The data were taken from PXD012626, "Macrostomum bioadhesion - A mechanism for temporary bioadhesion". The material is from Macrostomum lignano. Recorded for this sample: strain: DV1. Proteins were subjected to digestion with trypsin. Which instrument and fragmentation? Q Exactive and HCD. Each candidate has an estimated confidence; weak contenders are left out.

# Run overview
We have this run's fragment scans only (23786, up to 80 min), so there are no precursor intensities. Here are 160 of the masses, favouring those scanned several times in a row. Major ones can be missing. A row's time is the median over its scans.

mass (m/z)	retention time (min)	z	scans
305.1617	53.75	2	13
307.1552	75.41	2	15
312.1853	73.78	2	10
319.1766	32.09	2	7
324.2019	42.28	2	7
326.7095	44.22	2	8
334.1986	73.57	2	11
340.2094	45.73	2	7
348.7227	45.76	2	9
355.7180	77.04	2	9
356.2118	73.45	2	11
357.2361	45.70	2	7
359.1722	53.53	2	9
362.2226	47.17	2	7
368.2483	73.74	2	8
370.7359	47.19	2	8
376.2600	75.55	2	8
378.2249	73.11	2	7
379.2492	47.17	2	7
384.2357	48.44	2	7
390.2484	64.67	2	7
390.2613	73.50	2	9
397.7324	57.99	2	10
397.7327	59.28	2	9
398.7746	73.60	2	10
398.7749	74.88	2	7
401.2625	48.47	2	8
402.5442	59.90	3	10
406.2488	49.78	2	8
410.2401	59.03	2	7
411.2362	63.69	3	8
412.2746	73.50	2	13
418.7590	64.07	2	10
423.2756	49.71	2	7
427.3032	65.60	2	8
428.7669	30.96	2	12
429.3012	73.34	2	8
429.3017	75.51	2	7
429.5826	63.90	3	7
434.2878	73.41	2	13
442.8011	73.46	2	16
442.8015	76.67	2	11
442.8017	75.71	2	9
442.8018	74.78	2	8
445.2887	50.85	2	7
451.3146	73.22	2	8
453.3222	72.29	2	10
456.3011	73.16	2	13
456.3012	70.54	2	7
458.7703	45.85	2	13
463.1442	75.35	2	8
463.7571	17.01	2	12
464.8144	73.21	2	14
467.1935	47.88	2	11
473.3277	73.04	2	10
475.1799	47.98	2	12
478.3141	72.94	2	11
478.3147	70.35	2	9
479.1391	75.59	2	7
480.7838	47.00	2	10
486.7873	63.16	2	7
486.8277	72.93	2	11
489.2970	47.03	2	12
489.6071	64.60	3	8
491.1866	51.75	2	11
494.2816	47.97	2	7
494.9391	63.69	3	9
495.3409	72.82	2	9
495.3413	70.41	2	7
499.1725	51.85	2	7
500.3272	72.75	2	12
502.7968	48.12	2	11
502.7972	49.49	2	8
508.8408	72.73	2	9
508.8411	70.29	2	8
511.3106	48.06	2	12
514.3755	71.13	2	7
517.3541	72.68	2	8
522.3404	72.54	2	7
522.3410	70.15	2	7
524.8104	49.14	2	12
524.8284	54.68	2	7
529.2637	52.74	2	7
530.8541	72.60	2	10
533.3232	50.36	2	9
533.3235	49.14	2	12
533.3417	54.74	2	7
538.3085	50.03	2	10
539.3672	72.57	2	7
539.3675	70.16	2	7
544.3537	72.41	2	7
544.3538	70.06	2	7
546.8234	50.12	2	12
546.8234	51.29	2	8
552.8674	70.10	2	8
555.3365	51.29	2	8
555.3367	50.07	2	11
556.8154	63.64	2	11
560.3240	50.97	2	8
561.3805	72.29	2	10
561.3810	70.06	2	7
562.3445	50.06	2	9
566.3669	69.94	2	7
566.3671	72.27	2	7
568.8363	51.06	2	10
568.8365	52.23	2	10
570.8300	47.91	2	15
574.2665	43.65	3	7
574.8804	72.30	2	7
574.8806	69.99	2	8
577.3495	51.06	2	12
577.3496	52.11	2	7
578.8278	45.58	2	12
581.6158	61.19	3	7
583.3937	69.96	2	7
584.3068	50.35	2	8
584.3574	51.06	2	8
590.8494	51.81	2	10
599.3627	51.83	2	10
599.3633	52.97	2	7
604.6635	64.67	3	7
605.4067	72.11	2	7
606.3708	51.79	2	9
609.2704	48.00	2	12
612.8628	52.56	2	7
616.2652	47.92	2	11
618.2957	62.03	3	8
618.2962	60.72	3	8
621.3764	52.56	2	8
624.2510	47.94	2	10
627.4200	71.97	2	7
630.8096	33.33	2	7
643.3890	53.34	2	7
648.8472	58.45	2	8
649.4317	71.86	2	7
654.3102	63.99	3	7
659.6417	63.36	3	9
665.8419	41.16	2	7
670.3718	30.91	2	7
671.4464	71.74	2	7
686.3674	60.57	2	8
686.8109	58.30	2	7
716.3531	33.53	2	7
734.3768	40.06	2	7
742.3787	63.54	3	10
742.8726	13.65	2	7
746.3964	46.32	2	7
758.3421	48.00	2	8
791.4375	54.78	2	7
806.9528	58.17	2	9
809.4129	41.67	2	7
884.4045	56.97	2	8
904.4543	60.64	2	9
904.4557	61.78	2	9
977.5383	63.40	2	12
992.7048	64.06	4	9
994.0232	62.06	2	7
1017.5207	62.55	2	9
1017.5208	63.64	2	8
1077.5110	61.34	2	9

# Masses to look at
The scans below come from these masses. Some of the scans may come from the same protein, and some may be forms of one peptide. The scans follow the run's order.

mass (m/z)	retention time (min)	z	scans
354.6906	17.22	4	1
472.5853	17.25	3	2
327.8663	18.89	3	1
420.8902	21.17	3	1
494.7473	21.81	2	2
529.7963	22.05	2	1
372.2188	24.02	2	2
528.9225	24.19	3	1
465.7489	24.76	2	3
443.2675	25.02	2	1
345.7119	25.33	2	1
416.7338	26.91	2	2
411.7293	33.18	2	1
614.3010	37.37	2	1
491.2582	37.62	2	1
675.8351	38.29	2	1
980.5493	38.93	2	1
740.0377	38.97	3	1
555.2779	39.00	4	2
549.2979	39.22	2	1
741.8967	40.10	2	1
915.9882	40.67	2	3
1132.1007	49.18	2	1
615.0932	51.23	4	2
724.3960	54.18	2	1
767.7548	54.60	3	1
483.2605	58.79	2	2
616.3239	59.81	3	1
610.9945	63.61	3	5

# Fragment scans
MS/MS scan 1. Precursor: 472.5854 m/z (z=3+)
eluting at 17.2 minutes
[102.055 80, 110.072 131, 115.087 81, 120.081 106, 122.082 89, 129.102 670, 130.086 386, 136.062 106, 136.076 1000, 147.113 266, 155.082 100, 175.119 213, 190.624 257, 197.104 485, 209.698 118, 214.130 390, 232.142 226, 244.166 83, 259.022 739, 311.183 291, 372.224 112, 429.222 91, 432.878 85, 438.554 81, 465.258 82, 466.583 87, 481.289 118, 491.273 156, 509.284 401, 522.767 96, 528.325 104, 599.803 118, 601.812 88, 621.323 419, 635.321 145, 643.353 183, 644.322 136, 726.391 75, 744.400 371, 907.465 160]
Fragment ions: 129.102 [y1-H2O]; 130.086 [y1-NH3]; 136.076 [Y immonium]; 147.113 [y1]; 155.082 [internal PG]; 197.104 [b2-NH3]; 214.130 [b2]; 311.183 [b3]; 372.224 [y4]; 466.583 [precursor-H2O+++]; 481.289 [a5]; 491.273 [b5-H2O]; 509.284 [b5]; 522.767 [b9++]; 528.325 [y5]; 599.803 [b11++]; 601.812 [y11++]; 635.321 [b12++]; 643.353 [y6]; 726.391 [y7-H2O]; 744.400 [y7]; 907.465 [y8]
Possible sequences: {"GRPPTYTDRPGAK": "99%"}
Protein: Pyruvate carboxylase (A0A1I8GUR2)

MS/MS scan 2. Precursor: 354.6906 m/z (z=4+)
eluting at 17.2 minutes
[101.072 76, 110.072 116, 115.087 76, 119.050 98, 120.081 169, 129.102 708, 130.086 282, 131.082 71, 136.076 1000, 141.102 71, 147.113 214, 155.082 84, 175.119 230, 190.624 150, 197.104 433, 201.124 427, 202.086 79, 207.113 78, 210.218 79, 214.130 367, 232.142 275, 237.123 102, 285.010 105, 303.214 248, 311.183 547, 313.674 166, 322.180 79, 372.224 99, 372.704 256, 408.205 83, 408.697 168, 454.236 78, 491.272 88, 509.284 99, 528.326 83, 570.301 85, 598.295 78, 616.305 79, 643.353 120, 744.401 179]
Same neutral mass as scan 1, at another charge and at about the same time. Recurring here: scan 1's b2, b3, b5, y1, y4, y5, y6 and y7.
Fragment ions: 129.102 [y1-H2O]; 130.086 [y1-NH3]; 136.076 [Y immonium]; 147.113 [y1]; 155.082 [internal PG]; 197.104 [b2-NH3]; 201.124 [y2-NH3]; 214.130 [b2]; 311.183 [b3]; 322.180 [y6++]; 372.224 [y4]; 372.704 [y7++]; 454.236 [y8++]; 491.272 [b5-H2O]; 509.284 [b5]; 528.326 [y5]; 643.353 [y6]; 744.401 [y7]
Possible sequences: {"GRPPTYTDRPGAK": "99%"}
Protein: Pyruvate carboxylase (A0A1I8GUR2)

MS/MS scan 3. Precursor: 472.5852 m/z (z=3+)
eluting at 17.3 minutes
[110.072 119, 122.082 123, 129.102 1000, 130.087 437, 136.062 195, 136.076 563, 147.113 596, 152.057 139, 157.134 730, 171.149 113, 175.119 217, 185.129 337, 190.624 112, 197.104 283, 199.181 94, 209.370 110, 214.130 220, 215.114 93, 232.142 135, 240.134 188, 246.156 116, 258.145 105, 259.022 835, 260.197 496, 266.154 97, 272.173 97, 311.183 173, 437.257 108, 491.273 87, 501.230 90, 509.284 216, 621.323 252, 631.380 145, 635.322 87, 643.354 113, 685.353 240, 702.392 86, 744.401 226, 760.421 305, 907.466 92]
Same neutral mass as scan 2, at another charge and at about the same time. Recurring here: scan 2's b2, b3, b5, y1, y6 and y7.
Fragment ions: 129.102 [y1-H2O]; 130.087 [y1-NH3]; 136.076 [Y immonium]; 147.113 [y1]; 197.104 [b2-NH3]; 214.130 [b2]; 258.145 [y3-NH3]; 311.183 [b3]; 491.273 [b5-H2O]; 509.284 [b5]; 635.322 [b12++]; 643.354 [y6]; 744.401 [y7]; 907.466 [y8]
Possible sequences: {"GRPPTYTDRPGAK": "99%"}
Protein: Pyruvate carboxylase (A0A1I8GUR2)

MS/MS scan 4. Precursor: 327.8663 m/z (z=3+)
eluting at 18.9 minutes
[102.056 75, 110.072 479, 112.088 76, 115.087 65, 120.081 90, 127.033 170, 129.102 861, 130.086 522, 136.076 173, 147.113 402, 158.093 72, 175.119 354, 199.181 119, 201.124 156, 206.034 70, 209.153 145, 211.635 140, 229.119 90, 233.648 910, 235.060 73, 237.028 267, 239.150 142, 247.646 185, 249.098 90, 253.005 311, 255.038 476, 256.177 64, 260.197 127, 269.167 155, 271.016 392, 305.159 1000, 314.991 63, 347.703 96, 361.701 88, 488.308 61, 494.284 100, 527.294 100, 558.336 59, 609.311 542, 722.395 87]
Fragment ions: 110.072 [H immonium]; 112.088 [R-NH3 immonium]; 120.081 [b2-NH3++]; 129.102 [y1-H2O]; 130.086 [y1-NH3]; 147.113 [y1]; 201.124 [internal DL-CO]; 229.119 [internal DL]; 239.150 [b2-NH3]; 247.646 [b4++]; 256.177 [b2]; 260.197 [y2]; 305.159 [b5++]; 361.701 [b6++]; 488.308 [y4]; 494.284 [b4]; 609.311 [b5]; 722.395 [b6]
Possible sequences: {"VRTHDLIK": "99%"}
Protein: Pyruvate carboxylase (A0A1I8GUR2)

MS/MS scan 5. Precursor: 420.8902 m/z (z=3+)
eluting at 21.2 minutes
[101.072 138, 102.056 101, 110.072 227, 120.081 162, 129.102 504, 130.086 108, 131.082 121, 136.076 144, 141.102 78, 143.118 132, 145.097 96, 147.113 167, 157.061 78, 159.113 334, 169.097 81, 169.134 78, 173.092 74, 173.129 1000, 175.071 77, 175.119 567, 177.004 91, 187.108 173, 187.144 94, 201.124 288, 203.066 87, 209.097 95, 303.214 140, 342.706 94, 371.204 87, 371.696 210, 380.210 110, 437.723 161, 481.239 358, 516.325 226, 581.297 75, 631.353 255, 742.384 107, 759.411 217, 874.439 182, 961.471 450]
Fragment ions: 101.072 [Q immonium]; 159.113 [a2]; 169.097 [b2-H2O]; 173.129 [internal SL-CO]; 175.071 [internal SD-CO]; 175.119 [y1]; 187.108 [b2]; 201.124 [internal SL]; 203.066 [internal SD]; 303.214 [y2]; 371.204 [y6-H2O++]; 371.696 [y6-NH3++]; 380.210 [y6++]; 437.723 [y7++]; 481.239 [y8++]; 516.325 [y4]; 581.297 [y10++]; 631.353 [y5]; 742.384 [y6-NH3]; 759.411 [y6]; 874.439 [y7]; 961.471 [y8]
Possible sequences: {"VSLSDQDNVKR": "99%"}
Protein: RRM domain-containing protein (A0A1I8HTK3)

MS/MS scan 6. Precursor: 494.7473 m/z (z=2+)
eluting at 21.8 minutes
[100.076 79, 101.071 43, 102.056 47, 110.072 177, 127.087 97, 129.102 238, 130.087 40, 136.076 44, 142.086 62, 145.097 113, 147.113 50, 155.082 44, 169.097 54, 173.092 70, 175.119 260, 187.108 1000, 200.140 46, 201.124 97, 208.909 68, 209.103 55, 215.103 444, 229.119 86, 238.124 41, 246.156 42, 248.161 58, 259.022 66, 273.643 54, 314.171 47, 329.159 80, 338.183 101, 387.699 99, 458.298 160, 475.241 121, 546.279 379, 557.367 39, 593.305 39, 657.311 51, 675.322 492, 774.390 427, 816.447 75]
Fragment ions: 102.056 [E immonium]; 110.072 [H immonium]; 136.076 [Y immonium]; 175.119 [y1]; 187.108 [a2]; 201.124 [internal VE-CO]; 209.103 [internal AH]; 215.103 [b2]; 229.119 [internal VE]; 273.643 [y4++]; 314.171 [b3]; 329.159 [y5-H2O++]; 338.183 [y2]; 387.699 [y6++]; 475.241 [y3]; 546.279 [y4]; 657.311 [y5-H2O]; 675.322 [y5]; 774.390 [y6]
Possible sequences: {"DVVEAHYR": "99%"}
Protein: Glutamine synthetase (A0A1I8GI57)

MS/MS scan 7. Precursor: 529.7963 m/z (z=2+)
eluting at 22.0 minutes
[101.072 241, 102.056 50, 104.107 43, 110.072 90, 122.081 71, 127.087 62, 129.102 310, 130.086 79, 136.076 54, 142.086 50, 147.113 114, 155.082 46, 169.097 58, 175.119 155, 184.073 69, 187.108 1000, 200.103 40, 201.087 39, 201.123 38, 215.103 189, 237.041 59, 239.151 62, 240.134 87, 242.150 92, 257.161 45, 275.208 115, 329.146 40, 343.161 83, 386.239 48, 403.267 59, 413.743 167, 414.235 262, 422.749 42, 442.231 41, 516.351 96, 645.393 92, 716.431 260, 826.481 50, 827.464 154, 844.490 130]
Fragment ions: 101.072 [Q immonium]; 102.056 [E immonium]; 129.102 [y1-H2O]; 130.086 [y1-NH3]; 147.113 [y1]; 187.108 [a2]; 200.103 [internal QA]; 201.087 [internal AE]; 215.103 [b2]; 242.150 [internal LQ]; 257.161 [internal QK]; 275.208 [y2]; 329.146 [internal QAE]; 343.161 [b3]; 386.239 [y3-NH3]; 403.267 [y3]; 413.743 [y7-H2O++]; 414.235 [y7-NH3++]; 422.749 [y7++]; 442.231 [internal QAEL]; 516.351 [y4]; 645.393 [y5]; 716.431 [y6]; 826.481 [y7-H2O]; 827.464 [y7-NH3]; 844.490 [y7]
Possible sequences: {"DVQAELQKK": "99%"}
Protein: Calmodulin (A0A1I8HMP7)

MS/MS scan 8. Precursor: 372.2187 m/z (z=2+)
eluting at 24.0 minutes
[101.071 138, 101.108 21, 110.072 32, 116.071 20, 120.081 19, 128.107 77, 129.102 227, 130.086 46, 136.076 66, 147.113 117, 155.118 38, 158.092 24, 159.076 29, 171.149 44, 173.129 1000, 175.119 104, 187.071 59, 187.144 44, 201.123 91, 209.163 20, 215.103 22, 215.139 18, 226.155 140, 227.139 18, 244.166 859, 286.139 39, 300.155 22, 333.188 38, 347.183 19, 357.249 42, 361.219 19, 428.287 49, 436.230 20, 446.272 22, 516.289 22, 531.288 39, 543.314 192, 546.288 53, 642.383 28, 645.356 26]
Fragment ions: 101.108 [K immonium]; 129.102 [y1-H2O]; 130.086 [y1-NH3]; 147.113 [y1]; 159.076 [internal DA-CO]; 173.129 [a2]; 187.071 [internal DA]; 201.123 [b2]; 215.103 [internal VD]; 226.155 [y2-H2O]; 227.139 [y2-NH3]; 244.166 [y2]; 286.139 [internal VDA]; 300.155 [internal DAL]; 357.249 [y3]; 428.287 [y4]; 543.314 [y5]; 642.383 [y6]
Possible sequences: {"TVDALPK": "99%"}
Protein: Glutamine synthetase (A0A1I8GI57)

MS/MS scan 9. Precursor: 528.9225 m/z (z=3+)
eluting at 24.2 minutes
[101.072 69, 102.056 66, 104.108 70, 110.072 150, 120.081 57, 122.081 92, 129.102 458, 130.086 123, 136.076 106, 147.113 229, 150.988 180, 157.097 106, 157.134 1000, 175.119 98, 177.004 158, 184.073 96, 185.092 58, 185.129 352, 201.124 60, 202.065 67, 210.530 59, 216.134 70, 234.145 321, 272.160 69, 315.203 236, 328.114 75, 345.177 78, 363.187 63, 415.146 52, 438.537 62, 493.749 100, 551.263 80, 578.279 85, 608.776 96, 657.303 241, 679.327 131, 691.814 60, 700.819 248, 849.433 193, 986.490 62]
Fragment ions: 101.072 [Q immonium]; 102.056 [E immonium]; 110.072 [H immonium]; 129.102 [y1-H2O]; 130.086 [y1-NH3]; 147.113 [y1]; 157.097 [internal SP-CO]; 157.134 [a2]; 185.092 [internal SP]; 185.129 [b2]; 201.124 [internal LS]; 216.134 [y2-H2O]; 234.145 [y2]; 272.160 [b3]; 328.114 [internal PDD]; 345.177 [y3-H2O]; 363.187 [y3]; 415.146 [internal SPDD]; 438.537 [y12+++]; 493.749 [y9++]; 551.263 [y10++]; 578.279 [y5]; 608.776 [y11++]; 657.303 [y12++]; 679.327 [y6]; 691.814 [y13-H2O++]; 700.819 [y13++]; 849.433 [y8]; 986.490 [y9]
Possible sequences: {"ALSPDDHGLTSQESK": "99%"}
Protein: Calmodulin (A0A1I8HMP7)

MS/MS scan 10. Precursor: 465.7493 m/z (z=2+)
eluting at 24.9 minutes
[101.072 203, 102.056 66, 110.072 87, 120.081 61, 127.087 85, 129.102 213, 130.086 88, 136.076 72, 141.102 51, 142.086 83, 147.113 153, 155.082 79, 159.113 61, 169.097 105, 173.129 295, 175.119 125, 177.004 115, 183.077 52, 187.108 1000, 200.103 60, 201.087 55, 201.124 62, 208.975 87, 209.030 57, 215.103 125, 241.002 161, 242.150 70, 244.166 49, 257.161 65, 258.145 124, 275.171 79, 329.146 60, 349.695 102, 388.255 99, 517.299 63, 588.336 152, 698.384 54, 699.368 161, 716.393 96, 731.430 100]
Compared with scan 7, the neutral mass is about 128.09 Da lighter. Recurring here: that scan's b2 and y1. Shifted by that mass: that scan's y3 to 275.171 (y2 here), y4 to 388.255 (y3 here), y5 to 517.299 (y4 here), y6 to 588.336 (y5 here), y7 to 716.393 (y6 here).
Fragment ions: 101.072 [Q immonium]; 102.056 [E immonium]; 129.102 [y1-H2O]; 130.086 [y1-NH3]; 147.113 [y1]; 183.077 [internal AE-H2O]; 187.108 [a2]; 200.103 [internal QA]; 201.087 [internal AE]; 215.103 [b2]; 242.150 [internal LQ]; 257.161 [y2-H2O]; 258.145 [y2-NH3]; 275.171 [y2]; 329.146 [internal QAE]; 349.695 [y6-H2O++]; 388.255 [y3]; 517.299 [y4]; 588.336 [y5]; 698.384 [y6-H2O]; 699.368 [y6-NH3]; 716.393 [y6]
Possible sequences: {"DVQAELQK": "99%"}
Protein: Calmodulin (A0A1I8HMP7)

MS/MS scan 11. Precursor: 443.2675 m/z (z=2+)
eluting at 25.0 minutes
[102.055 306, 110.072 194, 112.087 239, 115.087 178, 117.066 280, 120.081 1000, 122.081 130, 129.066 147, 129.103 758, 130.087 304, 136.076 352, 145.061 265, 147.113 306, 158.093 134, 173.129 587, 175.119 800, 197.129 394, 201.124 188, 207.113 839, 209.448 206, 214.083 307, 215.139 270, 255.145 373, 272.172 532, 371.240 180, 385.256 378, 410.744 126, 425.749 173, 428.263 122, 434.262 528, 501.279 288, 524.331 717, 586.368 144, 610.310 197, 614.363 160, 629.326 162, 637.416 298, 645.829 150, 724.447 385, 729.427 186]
Fragment ions: 112.087 [R-NH3 immonium]; 117.066 [a2]; 145.061 [b2]; 158.093 [y1-NH3]; 173.129 [internal SI-CO]; 175.119 [y1]; 201.124 [internal SI]; 214.083 [b3-H2O]; 255.145 [y2-NH3]; 272.172 [y2]; 371.240 [y6++]; 385.256 [y3]; 434.262 [precursor-H2O++]; 501.279 [b5]; 524.331 [y4-NH3]; 586.368 [a6]; 614.363 [b6]; 637.416 [y5-NH3]; 724.447 [y6-NH3]
Possible sequences: {"GSSIRIPR": "70%"}
Protein: Glutamine synthetase (A0A1I8GI57), if the peptide is right

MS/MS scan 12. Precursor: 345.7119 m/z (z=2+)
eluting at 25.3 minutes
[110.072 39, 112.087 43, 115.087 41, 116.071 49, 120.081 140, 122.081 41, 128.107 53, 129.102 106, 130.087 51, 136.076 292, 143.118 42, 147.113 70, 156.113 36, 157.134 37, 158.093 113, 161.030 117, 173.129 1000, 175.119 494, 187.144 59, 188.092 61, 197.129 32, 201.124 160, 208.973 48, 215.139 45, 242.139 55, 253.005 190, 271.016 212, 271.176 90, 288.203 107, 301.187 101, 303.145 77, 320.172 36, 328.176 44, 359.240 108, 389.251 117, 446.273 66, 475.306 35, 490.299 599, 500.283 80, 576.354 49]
Fragment ions: nothing assigned
Possible sequences: unknown

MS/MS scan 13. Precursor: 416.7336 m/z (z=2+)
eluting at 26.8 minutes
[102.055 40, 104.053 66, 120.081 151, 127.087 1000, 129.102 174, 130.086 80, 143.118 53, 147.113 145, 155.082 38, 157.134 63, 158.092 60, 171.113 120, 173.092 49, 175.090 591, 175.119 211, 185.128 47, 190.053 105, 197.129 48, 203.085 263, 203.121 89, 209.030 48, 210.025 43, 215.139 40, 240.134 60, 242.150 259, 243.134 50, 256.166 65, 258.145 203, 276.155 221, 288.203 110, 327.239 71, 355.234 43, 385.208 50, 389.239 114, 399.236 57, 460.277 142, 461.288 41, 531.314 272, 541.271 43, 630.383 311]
Fragment ions: 102.055 [E immonium]; 104.053 [M immonium]; 129.102 [y1-H2O]; 130.086 [y1-NH3]; 143.118 [internal VA-CO]; 147.113 [y1]; 157.134 [internal AI-CO]; 171.113 [internal VA]; 175.090 [a2]; 185.128 [internal AI]; 203.085 [b2]; 215.139 [internal IE-CO]; 242.150 [internal VAA]; 243.134 [internal IE]; 256.166 [internal AAI]; 258.145 [y2-H2O]; 276.155 [y2]; 355.234 [internal VAAI]; 385.208 [internal AAIE]; 389.239 [y3]; 460.277 [y4]; 531.314 [y5]; 630.383 [y6]
Possible sequences: {"AMVAAIEK": "99%"}
Protein: Glutamine synthetase (A0A1I8GI57)

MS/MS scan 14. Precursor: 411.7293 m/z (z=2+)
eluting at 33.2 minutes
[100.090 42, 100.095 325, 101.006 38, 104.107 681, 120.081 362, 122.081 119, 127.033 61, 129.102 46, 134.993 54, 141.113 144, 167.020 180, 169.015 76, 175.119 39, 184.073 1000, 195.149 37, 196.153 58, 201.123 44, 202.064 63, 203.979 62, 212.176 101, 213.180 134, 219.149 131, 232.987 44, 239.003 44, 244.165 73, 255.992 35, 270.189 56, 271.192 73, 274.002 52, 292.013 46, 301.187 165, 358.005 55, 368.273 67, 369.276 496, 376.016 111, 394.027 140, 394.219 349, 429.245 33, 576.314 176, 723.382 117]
Fragment ions: 120.081 [F immonium]; 129.102 [y1-H2O]; 219.149 [a2]; 244.165 [y2]; 301.187 [y3]; 429.245 [y4]; 576.314 [y5]; 723.382 [y6]
Possible sequences: {"VFFQGPK": "99%"}
Protein: Pyruvate carboxylase (A0A1I8GUR2)

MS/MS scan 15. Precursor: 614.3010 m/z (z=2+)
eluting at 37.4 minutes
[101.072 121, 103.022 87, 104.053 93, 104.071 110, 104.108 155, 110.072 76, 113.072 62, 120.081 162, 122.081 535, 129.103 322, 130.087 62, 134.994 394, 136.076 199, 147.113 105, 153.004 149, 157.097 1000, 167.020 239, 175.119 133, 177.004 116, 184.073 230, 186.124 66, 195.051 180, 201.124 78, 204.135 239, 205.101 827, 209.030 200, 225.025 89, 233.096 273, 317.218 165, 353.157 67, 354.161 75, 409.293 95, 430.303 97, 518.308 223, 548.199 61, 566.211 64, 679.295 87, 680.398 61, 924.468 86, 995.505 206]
Fragment ions: 104.053 [M immonium]; 129.103 [y1-H2O]; 130.087 [y1-NH3]; 136.076 [Y immonium]; 147.113 [y1]; 186.124 [y2-H2O]; 204.135 [y2]; 205.101 [a2]; 233.096 [b2]; 317.218 [y3]; 430.303 [y4]; 548.199 [b5]; 680.398 [y6]; 924.468 [y8]; 995.505 [y9]
Possible sequences: {"TMADESYLIGK": "99%"}
Protein: Pyruvate carboxylase (A0A1I8GUR2)

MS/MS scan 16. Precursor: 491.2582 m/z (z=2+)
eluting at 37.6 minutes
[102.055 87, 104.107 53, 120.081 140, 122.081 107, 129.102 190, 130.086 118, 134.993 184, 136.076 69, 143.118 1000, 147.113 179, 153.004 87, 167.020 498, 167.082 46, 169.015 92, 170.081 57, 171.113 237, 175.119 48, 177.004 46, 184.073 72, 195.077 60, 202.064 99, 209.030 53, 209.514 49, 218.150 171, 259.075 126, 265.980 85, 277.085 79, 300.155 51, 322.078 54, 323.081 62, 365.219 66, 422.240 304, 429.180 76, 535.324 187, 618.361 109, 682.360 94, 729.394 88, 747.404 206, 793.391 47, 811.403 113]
Fragment ions: 102.055 [E immonium]; 120.081 [F immonium]; 129.102 [y1-H2O]; 130.086 [y1-NH3]; 143.118 [a2]; 147.113 [y1]; 171.113 [b2]; 218.150 [y2]; 259.075 [internal EM[Oxidation]-H2O]; 277.085 [internal EM[Oxidation]]; 300.155 [b3]; 365.219 [y3]; 422.240 [y4]; 429.180 [b4-H2O]; 535.324 [y5]; 618.361 [y6-CH4SO]; 682.360 [y6]; 747.404 [y7-CH4SO]; 793.391 [y7-H2O]; 811.403 [y7]
Possible sequences: {"GLEM[Oxidation]IGFAK": "99%"}
Protein: Calmodulin (A0A1I8HMP7)

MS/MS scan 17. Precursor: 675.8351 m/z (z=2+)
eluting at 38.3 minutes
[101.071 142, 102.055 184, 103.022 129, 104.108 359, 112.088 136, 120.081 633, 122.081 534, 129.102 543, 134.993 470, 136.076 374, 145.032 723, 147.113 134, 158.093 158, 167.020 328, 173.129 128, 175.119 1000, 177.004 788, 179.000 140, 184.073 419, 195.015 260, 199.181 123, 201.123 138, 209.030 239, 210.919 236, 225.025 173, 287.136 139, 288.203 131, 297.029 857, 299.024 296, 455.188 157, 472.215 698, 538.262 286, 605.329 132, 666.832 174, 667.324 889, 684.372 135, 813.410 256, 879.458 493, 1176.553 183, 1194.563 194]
Fragment ions: 102.055 [E immonium]; 112.088 [R-NH3 immonium]; 120.081 [F immonium]; 158.093 [y1-NH3]; 175.119 [y1]; 287.136 [y2-NH3]; 455.188 [b4-NH3]; 472.215 [b4]; 538.262 [y4]; 666.832 [precursor-H2O++]; 667.324 [precursor-NH3++]; 684.372 [b6]; 813.410 [b7]; 879.458 [y7]; 1176.553 [b10]; 1194.563 [y10]
Possible sequences: {"RAEDLVESFER": "99%"}
Protein: Pyruvate carboxylase (A0A1I8GUR2)

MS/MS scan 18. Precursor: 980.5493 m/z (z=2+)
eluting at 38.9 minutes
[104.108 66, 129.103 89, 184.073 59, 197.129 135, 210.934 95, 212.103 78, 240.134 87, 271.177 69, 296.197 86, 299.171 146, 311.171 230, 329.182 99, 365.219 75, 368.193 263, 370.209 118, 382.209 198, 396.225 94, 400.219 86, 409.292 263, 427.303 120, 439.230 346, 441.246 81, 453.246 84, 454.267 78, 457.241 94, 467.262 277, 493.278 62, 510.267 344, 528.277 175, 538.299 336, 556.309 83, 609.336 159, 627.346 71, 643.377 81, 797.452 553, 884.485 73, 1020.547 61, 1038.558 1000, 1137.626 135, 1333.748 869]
Fragment ions: 129.103 [y1-H2O]; 197.129 [internal VP]; 212.103 [b3-H2O]; 296.197 [internal VPV]; 299.171 [internal VAAG]; 311.171 [b4-H2O]; 329.182 [b4]; 365.219 [internal PGPI]; 382.209 [b5-H2O]; 396.225 [internal GPIQ]; 400.219 [b5]; 453.246 [b6-H2O]; 493.278 [internal PGPIQ]; 510.267 [b7-H2O]; 528.277 [b7]; 609.336 [b8-H2O]; 627.346 [b8]; 643.377 [y6]; 797.452 [y8]; 884.485 [y9]; 1020.547 [y11-H2O]; 1038.558 [y11]; 1137.626 [y12]; 1333.748 [y14]
Possible sequences: {"AASVAAGVPVVPGSPGPIQSAK": "90%"}
Protein: Pyruvate carboxylase (A0A1I8GUR2)

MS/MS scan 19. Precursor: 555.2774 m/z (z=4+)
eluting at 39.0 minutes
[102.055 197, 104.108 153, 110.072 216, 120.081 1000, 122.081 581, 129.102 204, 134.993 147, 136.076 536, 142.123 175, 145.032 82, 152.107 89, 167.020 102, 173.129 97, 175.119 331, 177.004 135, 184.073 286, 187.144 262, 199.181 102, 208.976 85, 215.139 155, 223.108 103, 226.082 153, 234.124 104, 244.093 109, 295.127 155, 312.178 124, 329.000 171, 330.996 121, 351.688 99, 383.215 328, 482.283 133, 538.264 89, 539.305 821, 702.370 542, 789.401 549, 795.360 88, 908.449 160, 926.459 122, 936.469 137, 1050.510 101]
Fragment ions: 102.055 [E immonium]; 110.072 [H immonium]; 120.081 [F immonium]; 136.076 [Y immonium]; 175.119 [y1]; 187.144 [a2]; 215.139 [b2]; 226.082 [internal EN-H2O]; 244.093 [internal EN]; 312.178 [y2]; 351.688 [y6++]; 383.215 [y3]; 482.283 [y4]; 539.305 [y5]; 702.370 [y6]; 789.401 [y7]; 908.449 [b9-H2O]; 926.459 [b9]; 936.469 [y8]; 1050.510 [y9]
Possible sequences: {"LTGLHETSSIENFSYGVAHR": "99%"}
Protein: Glutamine synthetase (A0A1I8GI57)

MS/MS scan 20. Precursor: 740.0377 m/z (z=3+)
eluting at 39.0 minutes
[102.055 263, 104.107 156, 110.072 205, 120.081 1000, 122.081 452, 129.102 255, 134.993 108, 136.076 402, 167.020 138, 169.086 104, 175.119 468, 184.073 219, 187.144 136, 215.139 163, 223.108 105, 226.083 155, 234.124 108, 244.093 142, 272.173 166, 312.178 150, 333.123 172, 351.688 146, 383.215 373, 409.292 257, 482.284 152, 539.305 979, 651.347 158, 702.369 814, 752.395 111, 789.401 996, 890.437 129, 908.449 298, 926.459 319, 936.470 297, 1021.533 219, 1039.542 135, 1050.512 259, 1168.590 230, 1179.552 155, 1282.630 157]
Same neutral mass as scan 19, at another charge and at about the same time. Recurring here: scan 19's y3, y4, y5, y6, y6++, y7, y8 and y9.
Fragment ions: 102.055 [E immonium]; 110.072 [H immonium]; 120.081 [F immonium]; 136.076 [Y immonium]; 175.119 [y1]; 187.144 [a2]; 215.139 [b2]; 226.083 [internal EN-H2O]; 244.093 [internal EN]; 312.178 [y2]; 351.688 [y6++]; 383.215 [y3]; 482.284 [y4]; 539.305 [y5]; 651.347 [b6]; 702.369 [y6]; 752.395 [b7]; 789.401 [y7]; 908.449 [b9-H2O]; 926.459 [b9]; 936.470 [y8]; 1021.533 [b10-H2O]; 1039.542 [b10]; 1050.512 [y9]; 1168.590 [b11]; 1179.552 [y10]; 1282.630 [b12]
Possible sequences: {"LTGLHETSSIENFSYGVAHR": "99%"}
Protein: Glutamine synthetase (A0A1I8GI57)

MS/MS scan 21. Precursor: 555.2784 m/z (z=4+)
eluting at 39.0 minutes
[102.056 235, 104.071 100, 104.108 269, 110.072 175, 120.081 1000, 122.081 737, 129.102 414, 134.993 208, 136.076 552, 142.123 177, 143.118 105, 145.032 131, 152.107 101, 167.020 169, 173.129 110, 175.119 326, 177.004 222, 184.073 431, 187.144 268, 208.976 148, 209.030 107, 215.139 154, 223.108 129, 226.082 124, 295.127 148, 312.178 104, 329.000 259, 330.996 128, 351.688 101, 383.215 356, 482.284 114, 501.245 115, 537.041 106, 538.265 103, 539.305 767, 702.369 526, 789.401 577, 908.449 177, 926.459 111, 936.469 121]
Same precursor as scan 19 and at about the same time. Shared peaks include scan 19's y2, y3, y4, y5, y6, y6++, y7 and y8.
Fragment ions: 102.056 [E immonium]; 110.072 [H immonium]; 120.081 [F immonium]; 136.076 [Y immonium]; 175.119 [y1]; 187.144 [a2]; 215.139 [b2]; 312.178 [y2]; 351.688 [y6++]; 383.215 [y3]; 482.284 [y4]; 539.305 [y5]; 702.369 [y6]; 789.401 [y7]; 908.449 [b9-H2O]; 926.459 [b9]; 936.469 [y8]
Possible sequences: {"LTGLHETSSIENFSYGVAHR": "99%"}
Protein: Glutamine synthetase (A0A1I8GI57)

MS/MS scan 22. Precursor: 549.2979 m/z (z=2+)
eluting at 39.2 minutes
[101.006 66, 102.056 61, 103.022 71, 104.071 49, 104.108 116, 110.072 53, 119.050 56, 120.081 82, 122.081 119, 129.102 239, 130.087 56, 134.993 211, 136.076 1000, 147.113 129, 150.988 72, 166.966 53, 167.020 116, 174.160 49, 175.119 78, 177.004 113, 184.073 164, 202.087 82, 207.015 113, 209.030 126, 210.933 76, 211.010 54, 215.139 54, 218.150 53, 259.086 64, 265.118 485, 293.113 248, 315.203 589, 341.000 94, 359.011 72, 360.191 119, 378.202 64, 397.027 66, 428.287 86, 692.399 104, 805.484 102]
Fragment ions: 102.056 [E immonium]; 129.102 [y1-H2O]; 130.087 [y1-NH3]; 136.076 [Y immonium]; 147.113 [y1]; 215.139 [internal LT]; 218.150 [y2]; 265.118 [a2]; 293.113 [b2]; 315.203 [y3]; 378.202 [a3]; 428.287 [y4]; 692.399 [y6]; 805.484 [y7]
Possible sequences: {"YELTYLPAK": "99%"}
Protein: glutathione transferase (BOX15_Mlig002330g5, A0A267E7C0)

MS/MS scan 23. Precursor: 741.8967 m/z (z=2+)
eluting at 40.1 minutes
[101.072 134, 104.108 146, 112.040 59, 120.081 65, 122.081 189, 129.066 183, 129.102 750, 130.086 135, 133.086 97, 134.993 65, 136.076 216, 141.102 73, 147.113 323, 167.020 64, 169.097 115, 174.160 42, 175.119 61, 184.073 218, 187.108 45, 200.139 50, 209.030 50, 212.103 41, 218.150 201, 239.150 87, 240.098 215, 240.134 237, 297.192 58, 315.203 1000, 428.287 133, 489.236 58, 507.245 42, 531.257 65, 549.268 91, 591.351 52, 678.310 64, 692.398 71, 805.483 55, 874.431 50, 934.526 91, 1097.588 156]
Compared with scan 22, this peptide measures about 385.20 Da heavier. Recurring here: that scan's y1, y2, y3, y4, y6 and y7. Shifted by that mass: that scan's b2 to 678.310 (b5 here).
Fragment ions: 101.072 [Q immonium]; 129.102 [y1-H2O]; 130.086 [y1-NH3]; 136.076 [Y immonium]; 141.102 [internal PA-CO]; 147.113 [y1]; 169.097 [internal PA]; 200.139 [y2-H2O]; 218.150 [y2]; 240.098 [b2-H2O]; 297.192 [y3-H2O]; 315.203 [y3]; 428.287 [y4]; 507.245 [internal YELT]; 531.257 [b4-H2O]; 549.268 [b4]; 591.351 [y5]; 678.310 [b5]; 692.398 [y6]; 805.483 [y7]; 874.431 [b7-H2O]; 934.526 [y8]; 1097.588 [y9]
Possible sequences: {"[Acetyl]-SQKYELTYLPAK": "99%"}
Protein: glutathione transferase (BOX15_Mlig002330g5, A0A267E7C0)

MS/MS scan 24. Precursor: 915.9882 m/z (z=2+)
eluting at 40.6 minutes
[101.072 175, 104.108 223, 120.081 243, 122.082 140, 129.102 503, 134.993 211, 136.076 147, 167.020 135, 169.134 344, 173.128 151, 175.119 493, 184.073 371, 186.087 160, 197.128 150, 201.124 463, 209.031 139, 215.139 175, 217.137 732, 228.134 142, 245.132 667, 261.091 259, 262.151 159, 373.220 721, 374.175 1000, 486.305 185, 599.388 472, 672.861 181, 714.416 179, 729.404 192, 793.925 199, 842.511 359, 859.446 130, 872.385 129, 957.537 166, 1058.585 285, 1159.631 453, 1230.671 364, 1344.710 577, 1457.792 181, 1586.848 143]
Fragment ions: 175.119 [y1]; 186.087 [internal NA]; 217.137 [a2]; 228.134 [internal IN]; 245.132 [b2]; 261.091 [internal ME]; 373.220 [y3]; 374.175 [b3]; 486.305 [y4]; 599.388 [y5]; 672.861 [y12++]; 714.416 [y6]; 729.404 [y13++]; 793.925 [y14++]; 842.511 [y7]; 859.446 [y15++]; 957.537 [y8]; 1058.585 [y9]; 1159.631 [y10]; 1230.671 [y11]; 1344.710 [y12]; 1457.792 [y13]; 1586.848 [y14]
Possible sequences: {"IMEINATTDKDLLPTR": "99%"}
Protein: Calmodulin (A0A1I8HMP7)

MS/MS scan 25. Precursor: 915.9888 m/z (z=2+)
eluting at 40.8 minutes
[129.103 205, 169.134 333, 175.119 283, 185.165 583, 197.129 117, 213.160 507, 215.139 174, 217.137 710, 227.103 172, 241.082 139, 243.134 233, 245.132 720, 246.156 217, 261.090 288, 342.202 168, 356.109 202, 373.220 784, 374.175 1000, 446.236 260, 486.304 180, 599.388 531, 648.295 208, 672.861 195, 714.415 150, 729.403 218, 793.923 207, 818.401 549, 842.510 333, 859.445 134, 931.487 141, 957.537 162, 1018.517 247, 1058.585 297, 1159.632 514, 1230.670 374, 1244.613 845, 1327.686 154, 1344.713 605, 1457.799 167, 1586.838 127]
Same precursor as scan 24 and at about the same time. Shared peaks include that scan's y11, y12, y12++, y13, y13++, y14, y14++ and y15++.
Fragment ions: 175.119 [y1]; 215.139 [internal EI-CO]; 217.137 [a2]; 243.134 [internal EI]; 245.132 [b2]; 261.090 [internal ME]; 373.220 [y3]; 374.175 [b3]; 486.304 [y4]; 599.388 [y5]; 672.861 [y12++]; 714.415 [y6]; 729.403 [y13++]; 793.923 [y14++]; 842.510 [y7]; 859.445 [y15++]; 957.537 [y8]; 1058.585 [y9]; 1159.632 [y10]; 1230.670 [y11]; 1327.686 [y12-NH3]; 1344.713 [y12]; 1457.799 [y13]; 1586.838 [y14]
Possible sequences: {"IMEINATTDKDLLPTR": "99%"}
Protein: Calmodulin (A0A1I8HMP7)
Apparently also in the isolation window: VLEEDPESLGLSDAEAR, 2+, precursor 915.44. Ions: 213.160 [b2]; 246.156 [y2]; 342.202 [b3]; 446.236 [y4]; 648.295 [y6]; 818.401 [y8]; 931.487 [y9]; 1018.517 [y10]; 1244.613 [y12]

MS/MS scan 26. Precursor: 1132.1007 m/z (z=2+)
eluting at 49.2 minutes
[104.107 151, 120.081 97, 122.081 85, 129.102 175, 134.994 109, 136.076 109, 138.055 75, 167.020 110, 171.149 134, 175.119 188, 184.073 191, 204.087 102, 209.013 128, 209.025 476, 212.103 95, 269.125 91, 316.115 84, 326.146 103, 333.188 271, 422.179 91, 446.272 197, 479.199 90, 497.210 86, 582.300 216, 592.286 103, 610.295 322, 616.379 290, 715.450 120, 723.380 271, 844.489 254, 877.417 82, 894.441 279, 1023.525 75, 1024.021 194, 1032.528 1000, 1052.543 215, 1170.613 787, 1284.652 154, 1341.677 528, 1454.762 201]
Fragment ions: 171.149 [a2]; 175.119 [y1]; 212.103 [internal NP]; 269.125 [internal GNP]; 326.146 [internal NPN]; 333.188 [y3]; 446.272 [y4]; 616.379 [y6]; 715.450 [y7]; 844.489 [y8]; 1023.525 [y23-H2O++]; 1024.021 [y23-NH3++]; 1032.528 [y23++]; 1170.613 [y11]; 1284.652 [y12]; 1341.677 [y13]; 1454.762 [y14]
Possible sequences: {"VVPGGGGGGGLLGNPNDEVGLLGTR isolated at M+1": "90%"}
Protein: RRM domain-containing protein (A0A1I8HTK3)

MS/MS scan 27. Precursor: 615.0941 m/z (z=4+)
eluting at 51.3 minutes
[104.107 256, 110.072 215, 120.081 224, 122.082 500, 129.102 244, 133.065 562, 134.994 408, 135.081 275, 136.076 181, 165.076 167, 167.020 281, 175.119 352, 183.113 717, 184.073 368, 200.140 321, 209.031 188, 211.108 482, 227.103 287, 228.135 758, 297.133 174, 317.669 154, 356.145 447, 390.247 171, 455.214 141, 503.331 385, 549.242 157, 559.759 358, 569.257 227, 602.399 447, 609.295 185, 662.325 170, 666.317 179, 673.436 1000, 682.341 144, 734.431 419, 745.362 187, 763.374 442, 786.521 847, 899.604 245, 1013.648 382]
Fragment ions: 110.072 [H immonium]; 175.119 [y1]; 200.140 [a2]; 211.108 [b2-NH3]; 227.103 [internal PE]; 228.135 [b2]; 356.145 [internal PEE]; 390.247 [y3]; 455.214 [internal PEEV]; 503.331 [y4]; 549.242 [internal PAEHN]; 569.257 [internal PEEVN]; 602.399 [y5]; 662.325 [b6]; 673.436 [y6]; 682.341 [internal PEEVNI]; 734.431 [y13++]; 786.521 [y7]; 899.604 [y8]; 1013.648 [y9]
Possible sequences: {"LNPAEHNLTPEEVNILAVISKR": "99%"}
Protein: Calmodulin (A0A1I8HMP7)

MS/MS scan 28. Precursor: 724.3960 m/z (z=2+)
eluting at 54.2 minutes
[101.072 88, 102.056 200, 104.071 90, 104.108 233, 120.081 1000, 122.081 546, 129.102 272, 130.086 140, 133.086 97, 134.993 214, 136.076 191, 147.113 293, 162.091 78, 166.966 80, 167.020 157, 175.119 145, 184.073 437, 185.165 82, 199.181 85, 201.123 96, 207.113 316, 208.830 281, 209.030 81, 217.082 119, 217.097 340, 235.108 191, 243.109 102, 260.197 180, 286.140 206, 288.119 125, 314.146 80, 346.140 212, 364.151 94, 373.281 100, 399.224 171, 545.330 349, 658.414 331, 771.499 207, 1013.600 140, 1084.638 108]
Fragment ions: 101.072 [Q immonium]; 102.056 [E immonium]; 120.081 [F immonium]; 129.102 [y1-H2O]; 130.086 [y1-NH3]; 147.113 [y1]; 207.113 [a2]; 217.082 [internal SE]; 217.097 [b2-H2O]; 235.108 [b2]; 243.109 [internal NQ]; 260.197 [y2]; 286.140 [internal LGD]; 288.119 [internal SEA]; 314.146 [internal ANQ]; 346.140 [b3-H2O]; 364.151 [b3]; 373.281 [y3]; 399.224 [internal LLGD]; 545.330 [y5]; 658.414 [y6]; 771.499 [y7]; 1013.600 [y9]; 1084.638 [y10]
Possible sequences: {"FSEANQLLGDIIK": "99%"}
Protein: Pyruvate carboxylase (A0A1I8GUR2)

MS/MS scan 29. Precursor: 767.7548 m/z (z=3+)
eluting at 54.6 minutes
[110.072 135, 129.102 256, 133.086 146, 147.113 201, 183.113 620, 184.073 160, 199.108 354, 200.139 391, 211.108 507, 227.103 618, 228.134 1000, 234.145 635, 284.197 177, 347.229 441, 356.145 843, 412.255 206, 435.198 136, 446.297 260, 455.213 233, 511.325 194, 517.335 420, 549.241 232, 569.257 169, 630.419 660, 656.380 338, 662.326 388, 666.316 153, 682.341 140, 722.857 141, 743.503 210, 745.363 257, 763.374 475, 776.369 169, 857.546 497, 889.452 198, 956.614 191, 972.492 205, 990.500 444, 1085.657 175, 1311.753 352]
Relative to scan 27, this peptide measures about 156.10 Da lighter. Shared peaks include that scan's b2 and b6. Moved by the same mass: scan 27's y3 to 234.145 (y2 here), y4 to 347.229 (y3 here), y5 to 446.297 (y4 here), y6 to 517.335 (y5 here), y7 to 630.419 (y6 here).
Fragment ions: 110.072 [H immonium]; 129.102 [y1-H2O]; 147.113 [y1]; 199.108 [internal TP]; 200.139 [a2]; 211.108 [b2-NH3]; 227.103 [internal PE]; 228.134 [b2]; 234.145 [y2]; 284.197 [internal LAV]; 347.229 [y3]; 356.145 [internal PEE]; 412.255 [internal NILA]; 435.198 [internal PAEH]; 446.297 [y4]; 455.213 [internal PEEV]; 517.335 [y5]; 549.241 [internal PAEHN]; 569.257 [internal PEEVN]; 630.419 [y6]; 656.380 [y12++]; 662.326 [b6]; 682.341 [internal PEEVNI]; 722.857 [b13++]; 743.503 [y7]; 776.369 [b7]; 857.546 [y8]; 889.452 [b8]; 956.614 [y9]; 972.492 [b9-H2O]; 990.500 [b9]; 1085.657 [y10]; 1311.753 [y12]
Possible sequences: {"LNPAEHNLTPEEVNILAVISK": "99%"}
Protein: Calmodulin (A0A1I8HMP7)

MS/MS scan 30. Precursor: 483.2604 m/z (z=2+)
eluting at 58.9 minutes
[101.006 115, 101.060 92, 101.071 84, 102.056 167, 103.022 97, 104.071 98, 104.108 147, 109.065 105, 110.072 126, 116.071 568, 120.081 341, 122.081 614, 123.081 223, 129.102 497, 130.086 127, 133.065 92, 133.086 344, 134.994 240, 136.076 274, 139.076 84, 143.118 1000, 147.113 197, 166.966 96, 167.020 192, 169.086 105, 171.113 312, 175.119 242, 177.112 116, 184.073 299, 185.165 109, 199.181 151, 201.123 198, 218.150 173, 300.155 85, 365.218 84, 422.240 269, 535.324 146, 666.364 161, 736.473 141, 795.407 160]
Relative to scan 16, the neutral mass is about 16.00 Da lighter. Recurring here: scan 16's b2, b3, y1, y2, y3, y4 and y5. Shifted by that mass: that scan's y6 to 666.364, y7 to 795.407.
Fragment ions: 102.056 [E immonium]; 120.081 [F immonium]; 129.102 [y1-H2O]; 130.086 [y1-NH3]; 143.118 [a2]; 147.113 [y1]; 171.113 [b2]; 201.123 [y2-NH3]; 218.150 [y2]; 300.155 [b3]; 365.218 [y3]; 422.240 [y4]; 535.324 [y5]; 666.364 [y6]; 795.407 [y7]
Possible sequences: {"GLEMIGFAK": "99%"}
Protein: Calmodulin (A0A1I8HMP7)

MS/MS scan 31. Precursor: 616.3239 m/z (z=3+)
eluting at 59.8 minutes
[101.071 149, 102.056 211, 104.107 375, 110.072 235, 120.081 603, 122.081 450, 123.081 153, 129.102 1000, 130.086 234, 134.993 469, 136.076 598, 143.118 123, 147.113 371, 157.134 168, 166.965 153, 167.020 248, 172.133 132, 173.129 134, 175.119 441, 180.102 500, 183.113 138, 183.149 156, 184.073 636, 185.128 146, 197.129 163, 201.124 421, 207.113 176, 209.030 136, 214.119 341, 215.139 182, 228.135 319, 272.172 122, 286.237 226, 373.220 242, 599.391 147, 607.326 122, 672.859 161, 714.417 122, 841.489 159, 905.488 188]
Against scan 25, this peptide measures about 15.99 Da heavier. Shared peaks include scan 25's y1, y3, y5, y6 and y12++.
Fragment ions: 102.056 [E immonium]; 175.119 [y1]; 197.129 [b2-CH4SO]; 373.220 [y3]; 599.391 [y5]; 607.326 [y11-NH3++]; 672.859 [y12++]; 714.417 [y6]
Possible sequences: {"IM[Oxidation]EINATTDKDLLPTR": "90%"}
Protein: Calmodulin (A0A1I8HMP7)

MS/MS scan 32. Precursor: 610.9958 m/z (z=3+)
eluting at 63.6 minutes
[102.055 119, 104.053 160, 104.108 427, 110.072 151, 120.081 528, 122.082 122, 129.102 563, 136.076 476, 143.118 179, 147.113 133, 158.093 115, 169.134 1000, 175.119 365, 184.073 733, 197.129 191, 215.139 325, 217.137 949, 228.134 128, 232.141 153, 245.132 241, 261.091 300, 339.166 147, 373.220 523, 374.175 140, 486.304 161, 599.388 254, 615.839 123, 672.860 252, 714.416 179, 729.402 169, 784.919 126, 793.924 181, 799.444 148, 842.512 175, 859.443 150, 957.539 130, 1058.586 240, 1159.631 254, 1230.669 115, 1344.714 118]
The same neutral mass as scan 25, in a different charge state, but 23 min later. Recurring here: scan 25's y9, y10, y11, y12, y12++, y13++, y14++ and y15++.
Fragment ions: 102.055 [E immonium]; 104.053 [M immonium]; 158.093 [y1-NH3]; 175.119 [y1]; 217.137 [a2]; 228.134 [internal IN]; 245.132 [b2]; 261.091 [internal ME]; 373.220 [y3]; 374.175 [b3]; 486.304 [y4]; 599.388 [y5]; 615.839 [y11++]; 672.860 [y12++]; 714.416 [y6]; 729.402 [y13++]; 784.919 [y14-H2O++]; 793.924 [y14++]; 842.512 [y7]; 859.443 [y15++]; 957.539 [y8]; 1058.586 [y9]; 1159.631 [y10]; 1230.669 [y11]; 1344.714 [y12]
Possible sequences: {"IMEINATTDKDLLPTR": "99%"}
Protein: Calmodulin (A0A1I8HMP7)

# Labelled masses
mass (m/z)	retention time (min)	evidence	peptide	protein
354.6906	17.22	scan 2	GRPPTYTDRPGAK	Pyruvate carboxylase (A0A1I8GUR2)
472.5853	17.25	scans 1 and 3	GRPPTYTDRPGAK	Pyruvate carboxylase (A0A1I8GUR2)
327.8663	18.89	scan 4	VRTHDLIK	Pyruvate carboxylase (A0A1I8GUR2)
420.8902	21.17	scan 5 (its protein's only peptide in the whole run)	VSLSDQDNVKR	RRM domain-containing protein (A0A1I8HTK3) (rests on one peptide)
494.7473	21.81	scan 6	DVVEAHYR	Glutamine synthetase (A0A1I8GI57)
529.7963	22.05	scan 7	DVQAELQKK	Calmodulin (A0A1I8HMP7)
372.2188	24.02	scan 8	TVDALPK	Glutamine synthetase (A0A1I8GI57)
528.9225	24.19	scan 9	ALSPDDHGLTSQESK	Calmodulin (A0A1I8HMP7)
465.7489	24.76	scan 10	DVQAELQK	Calmodulin (A0A1I8HMP7)
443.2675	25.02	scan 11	GSSIRIPR (uncertain)	Glutamine synthetase (A0A1I8GI57), if the peptide is right
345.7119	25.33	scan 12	unknown	-
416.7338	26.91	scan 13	AMVAAIEK	Glutamine synthetase (A0A1I8GI57)
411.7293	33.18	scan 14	VFFQGPK	Pyruvate carboxylase (A0A1I8GUR2)
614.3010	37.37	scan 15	TMADESYLIGK	Pyruvate carboxylase (A0A1I8GUR2)
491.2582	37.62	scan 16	GLEM[Oxidation]IGFAK	Calmodulin (A0A1I8HMP7)
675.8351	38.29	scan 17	RAEDLVESFER	Pyruvate carboxylase (A0A1I8GUR2)
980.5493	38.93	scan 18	AASVAAGVPVVPGSPGPIQSAK	Pyruvate carboxylase (A0A1I8GUR2)
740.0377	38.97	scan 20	LTGLHETSSIENFSYGVAHR	Glutamine synthetase (A0A1I8GI57)
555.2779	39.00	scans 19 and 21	LTGLHETSSIENFSYGVAHR	Glutamine synthetase (A0A1I8GI57)
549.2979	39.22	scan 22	YELTYLPAK	glutathione transferase (A0A267E7C0)
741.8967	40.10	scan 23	[Acetyl]-SQKYELTYLPAK	glutathione transferase (A0A267E7C0)
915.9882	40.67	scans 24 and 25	IMEINATTDKDLLPTR	Calmodulin (A0A1I8HMP7)
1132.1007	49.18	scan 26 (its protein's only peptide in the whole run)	VVPGGGGGGGLLGNPNDEVGLLGTR isolated at M+1	RRM domain-containing protein (A0A1I8HTK3) (rests on one peptide)
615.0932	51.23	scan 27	LNPAEHNLTPEEVNILAVISKR	Calmodulin (A0A1I8HMP7)
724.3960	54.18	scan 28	FSEANQLLGDIIK	Pyruvate carboxylase (A0A1I8GUR2)
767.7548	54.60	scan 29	LNPAEHNLTPEEVNILAVISK	Calmodulin (A0A1I8HMP7)
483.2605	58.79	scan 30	GLEMIGFAK	Calmodulin (A0A1I8HMP7)
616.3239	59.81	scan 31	IM[Oxidation]EINATTDKDLLPTR	Calmodulin (A0A1I8HMP7)
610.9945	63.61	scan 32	IMEINATTDKDLLPTR	Calmodulin (A0A1I8HMP7)

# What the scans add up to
- Scans 1, 2, 3, 4, 14, 15, 17, 18 and 28: 7 peptides of Pyruvate carboxylase (A0A1I8GUR2). These scans cover residues 87-97, 166-187, 218-228, 594-601, 902-914, 978-990 and 1047-1053 of its 1188 residues.
- Scans 5 and 26: 2 peptides of RRM domain-containing protein (A0A1I8HTK3). These scans cover residues 283-307 and 453-463 of its 595 residues.
- Scans 6, 8, 13, 19, 20 and 21: 4 peptides of Glutamine synthetase (A0A1I8GI57). These scans cover residues 45-51, 173-180, 268-275 and 299-318 of its 743 residues. Scan 11 may belong here too.
- Scans 7, 9, 10, 16, 24, 25, 27, 29, 30, 31 and 32: 7 peptides of Calmodulin (A0A1I8HMP7). These scans cover residues 68-83, 106-127, 132-140, 144-152 and 265-279 of its 309 residues.
- Scans 22 and 23: 2 peptides of glutathione transferase (BOX15_Mlig002330g5, A0A267E7C0). These scans cover residues 2-13 of its 211 residues.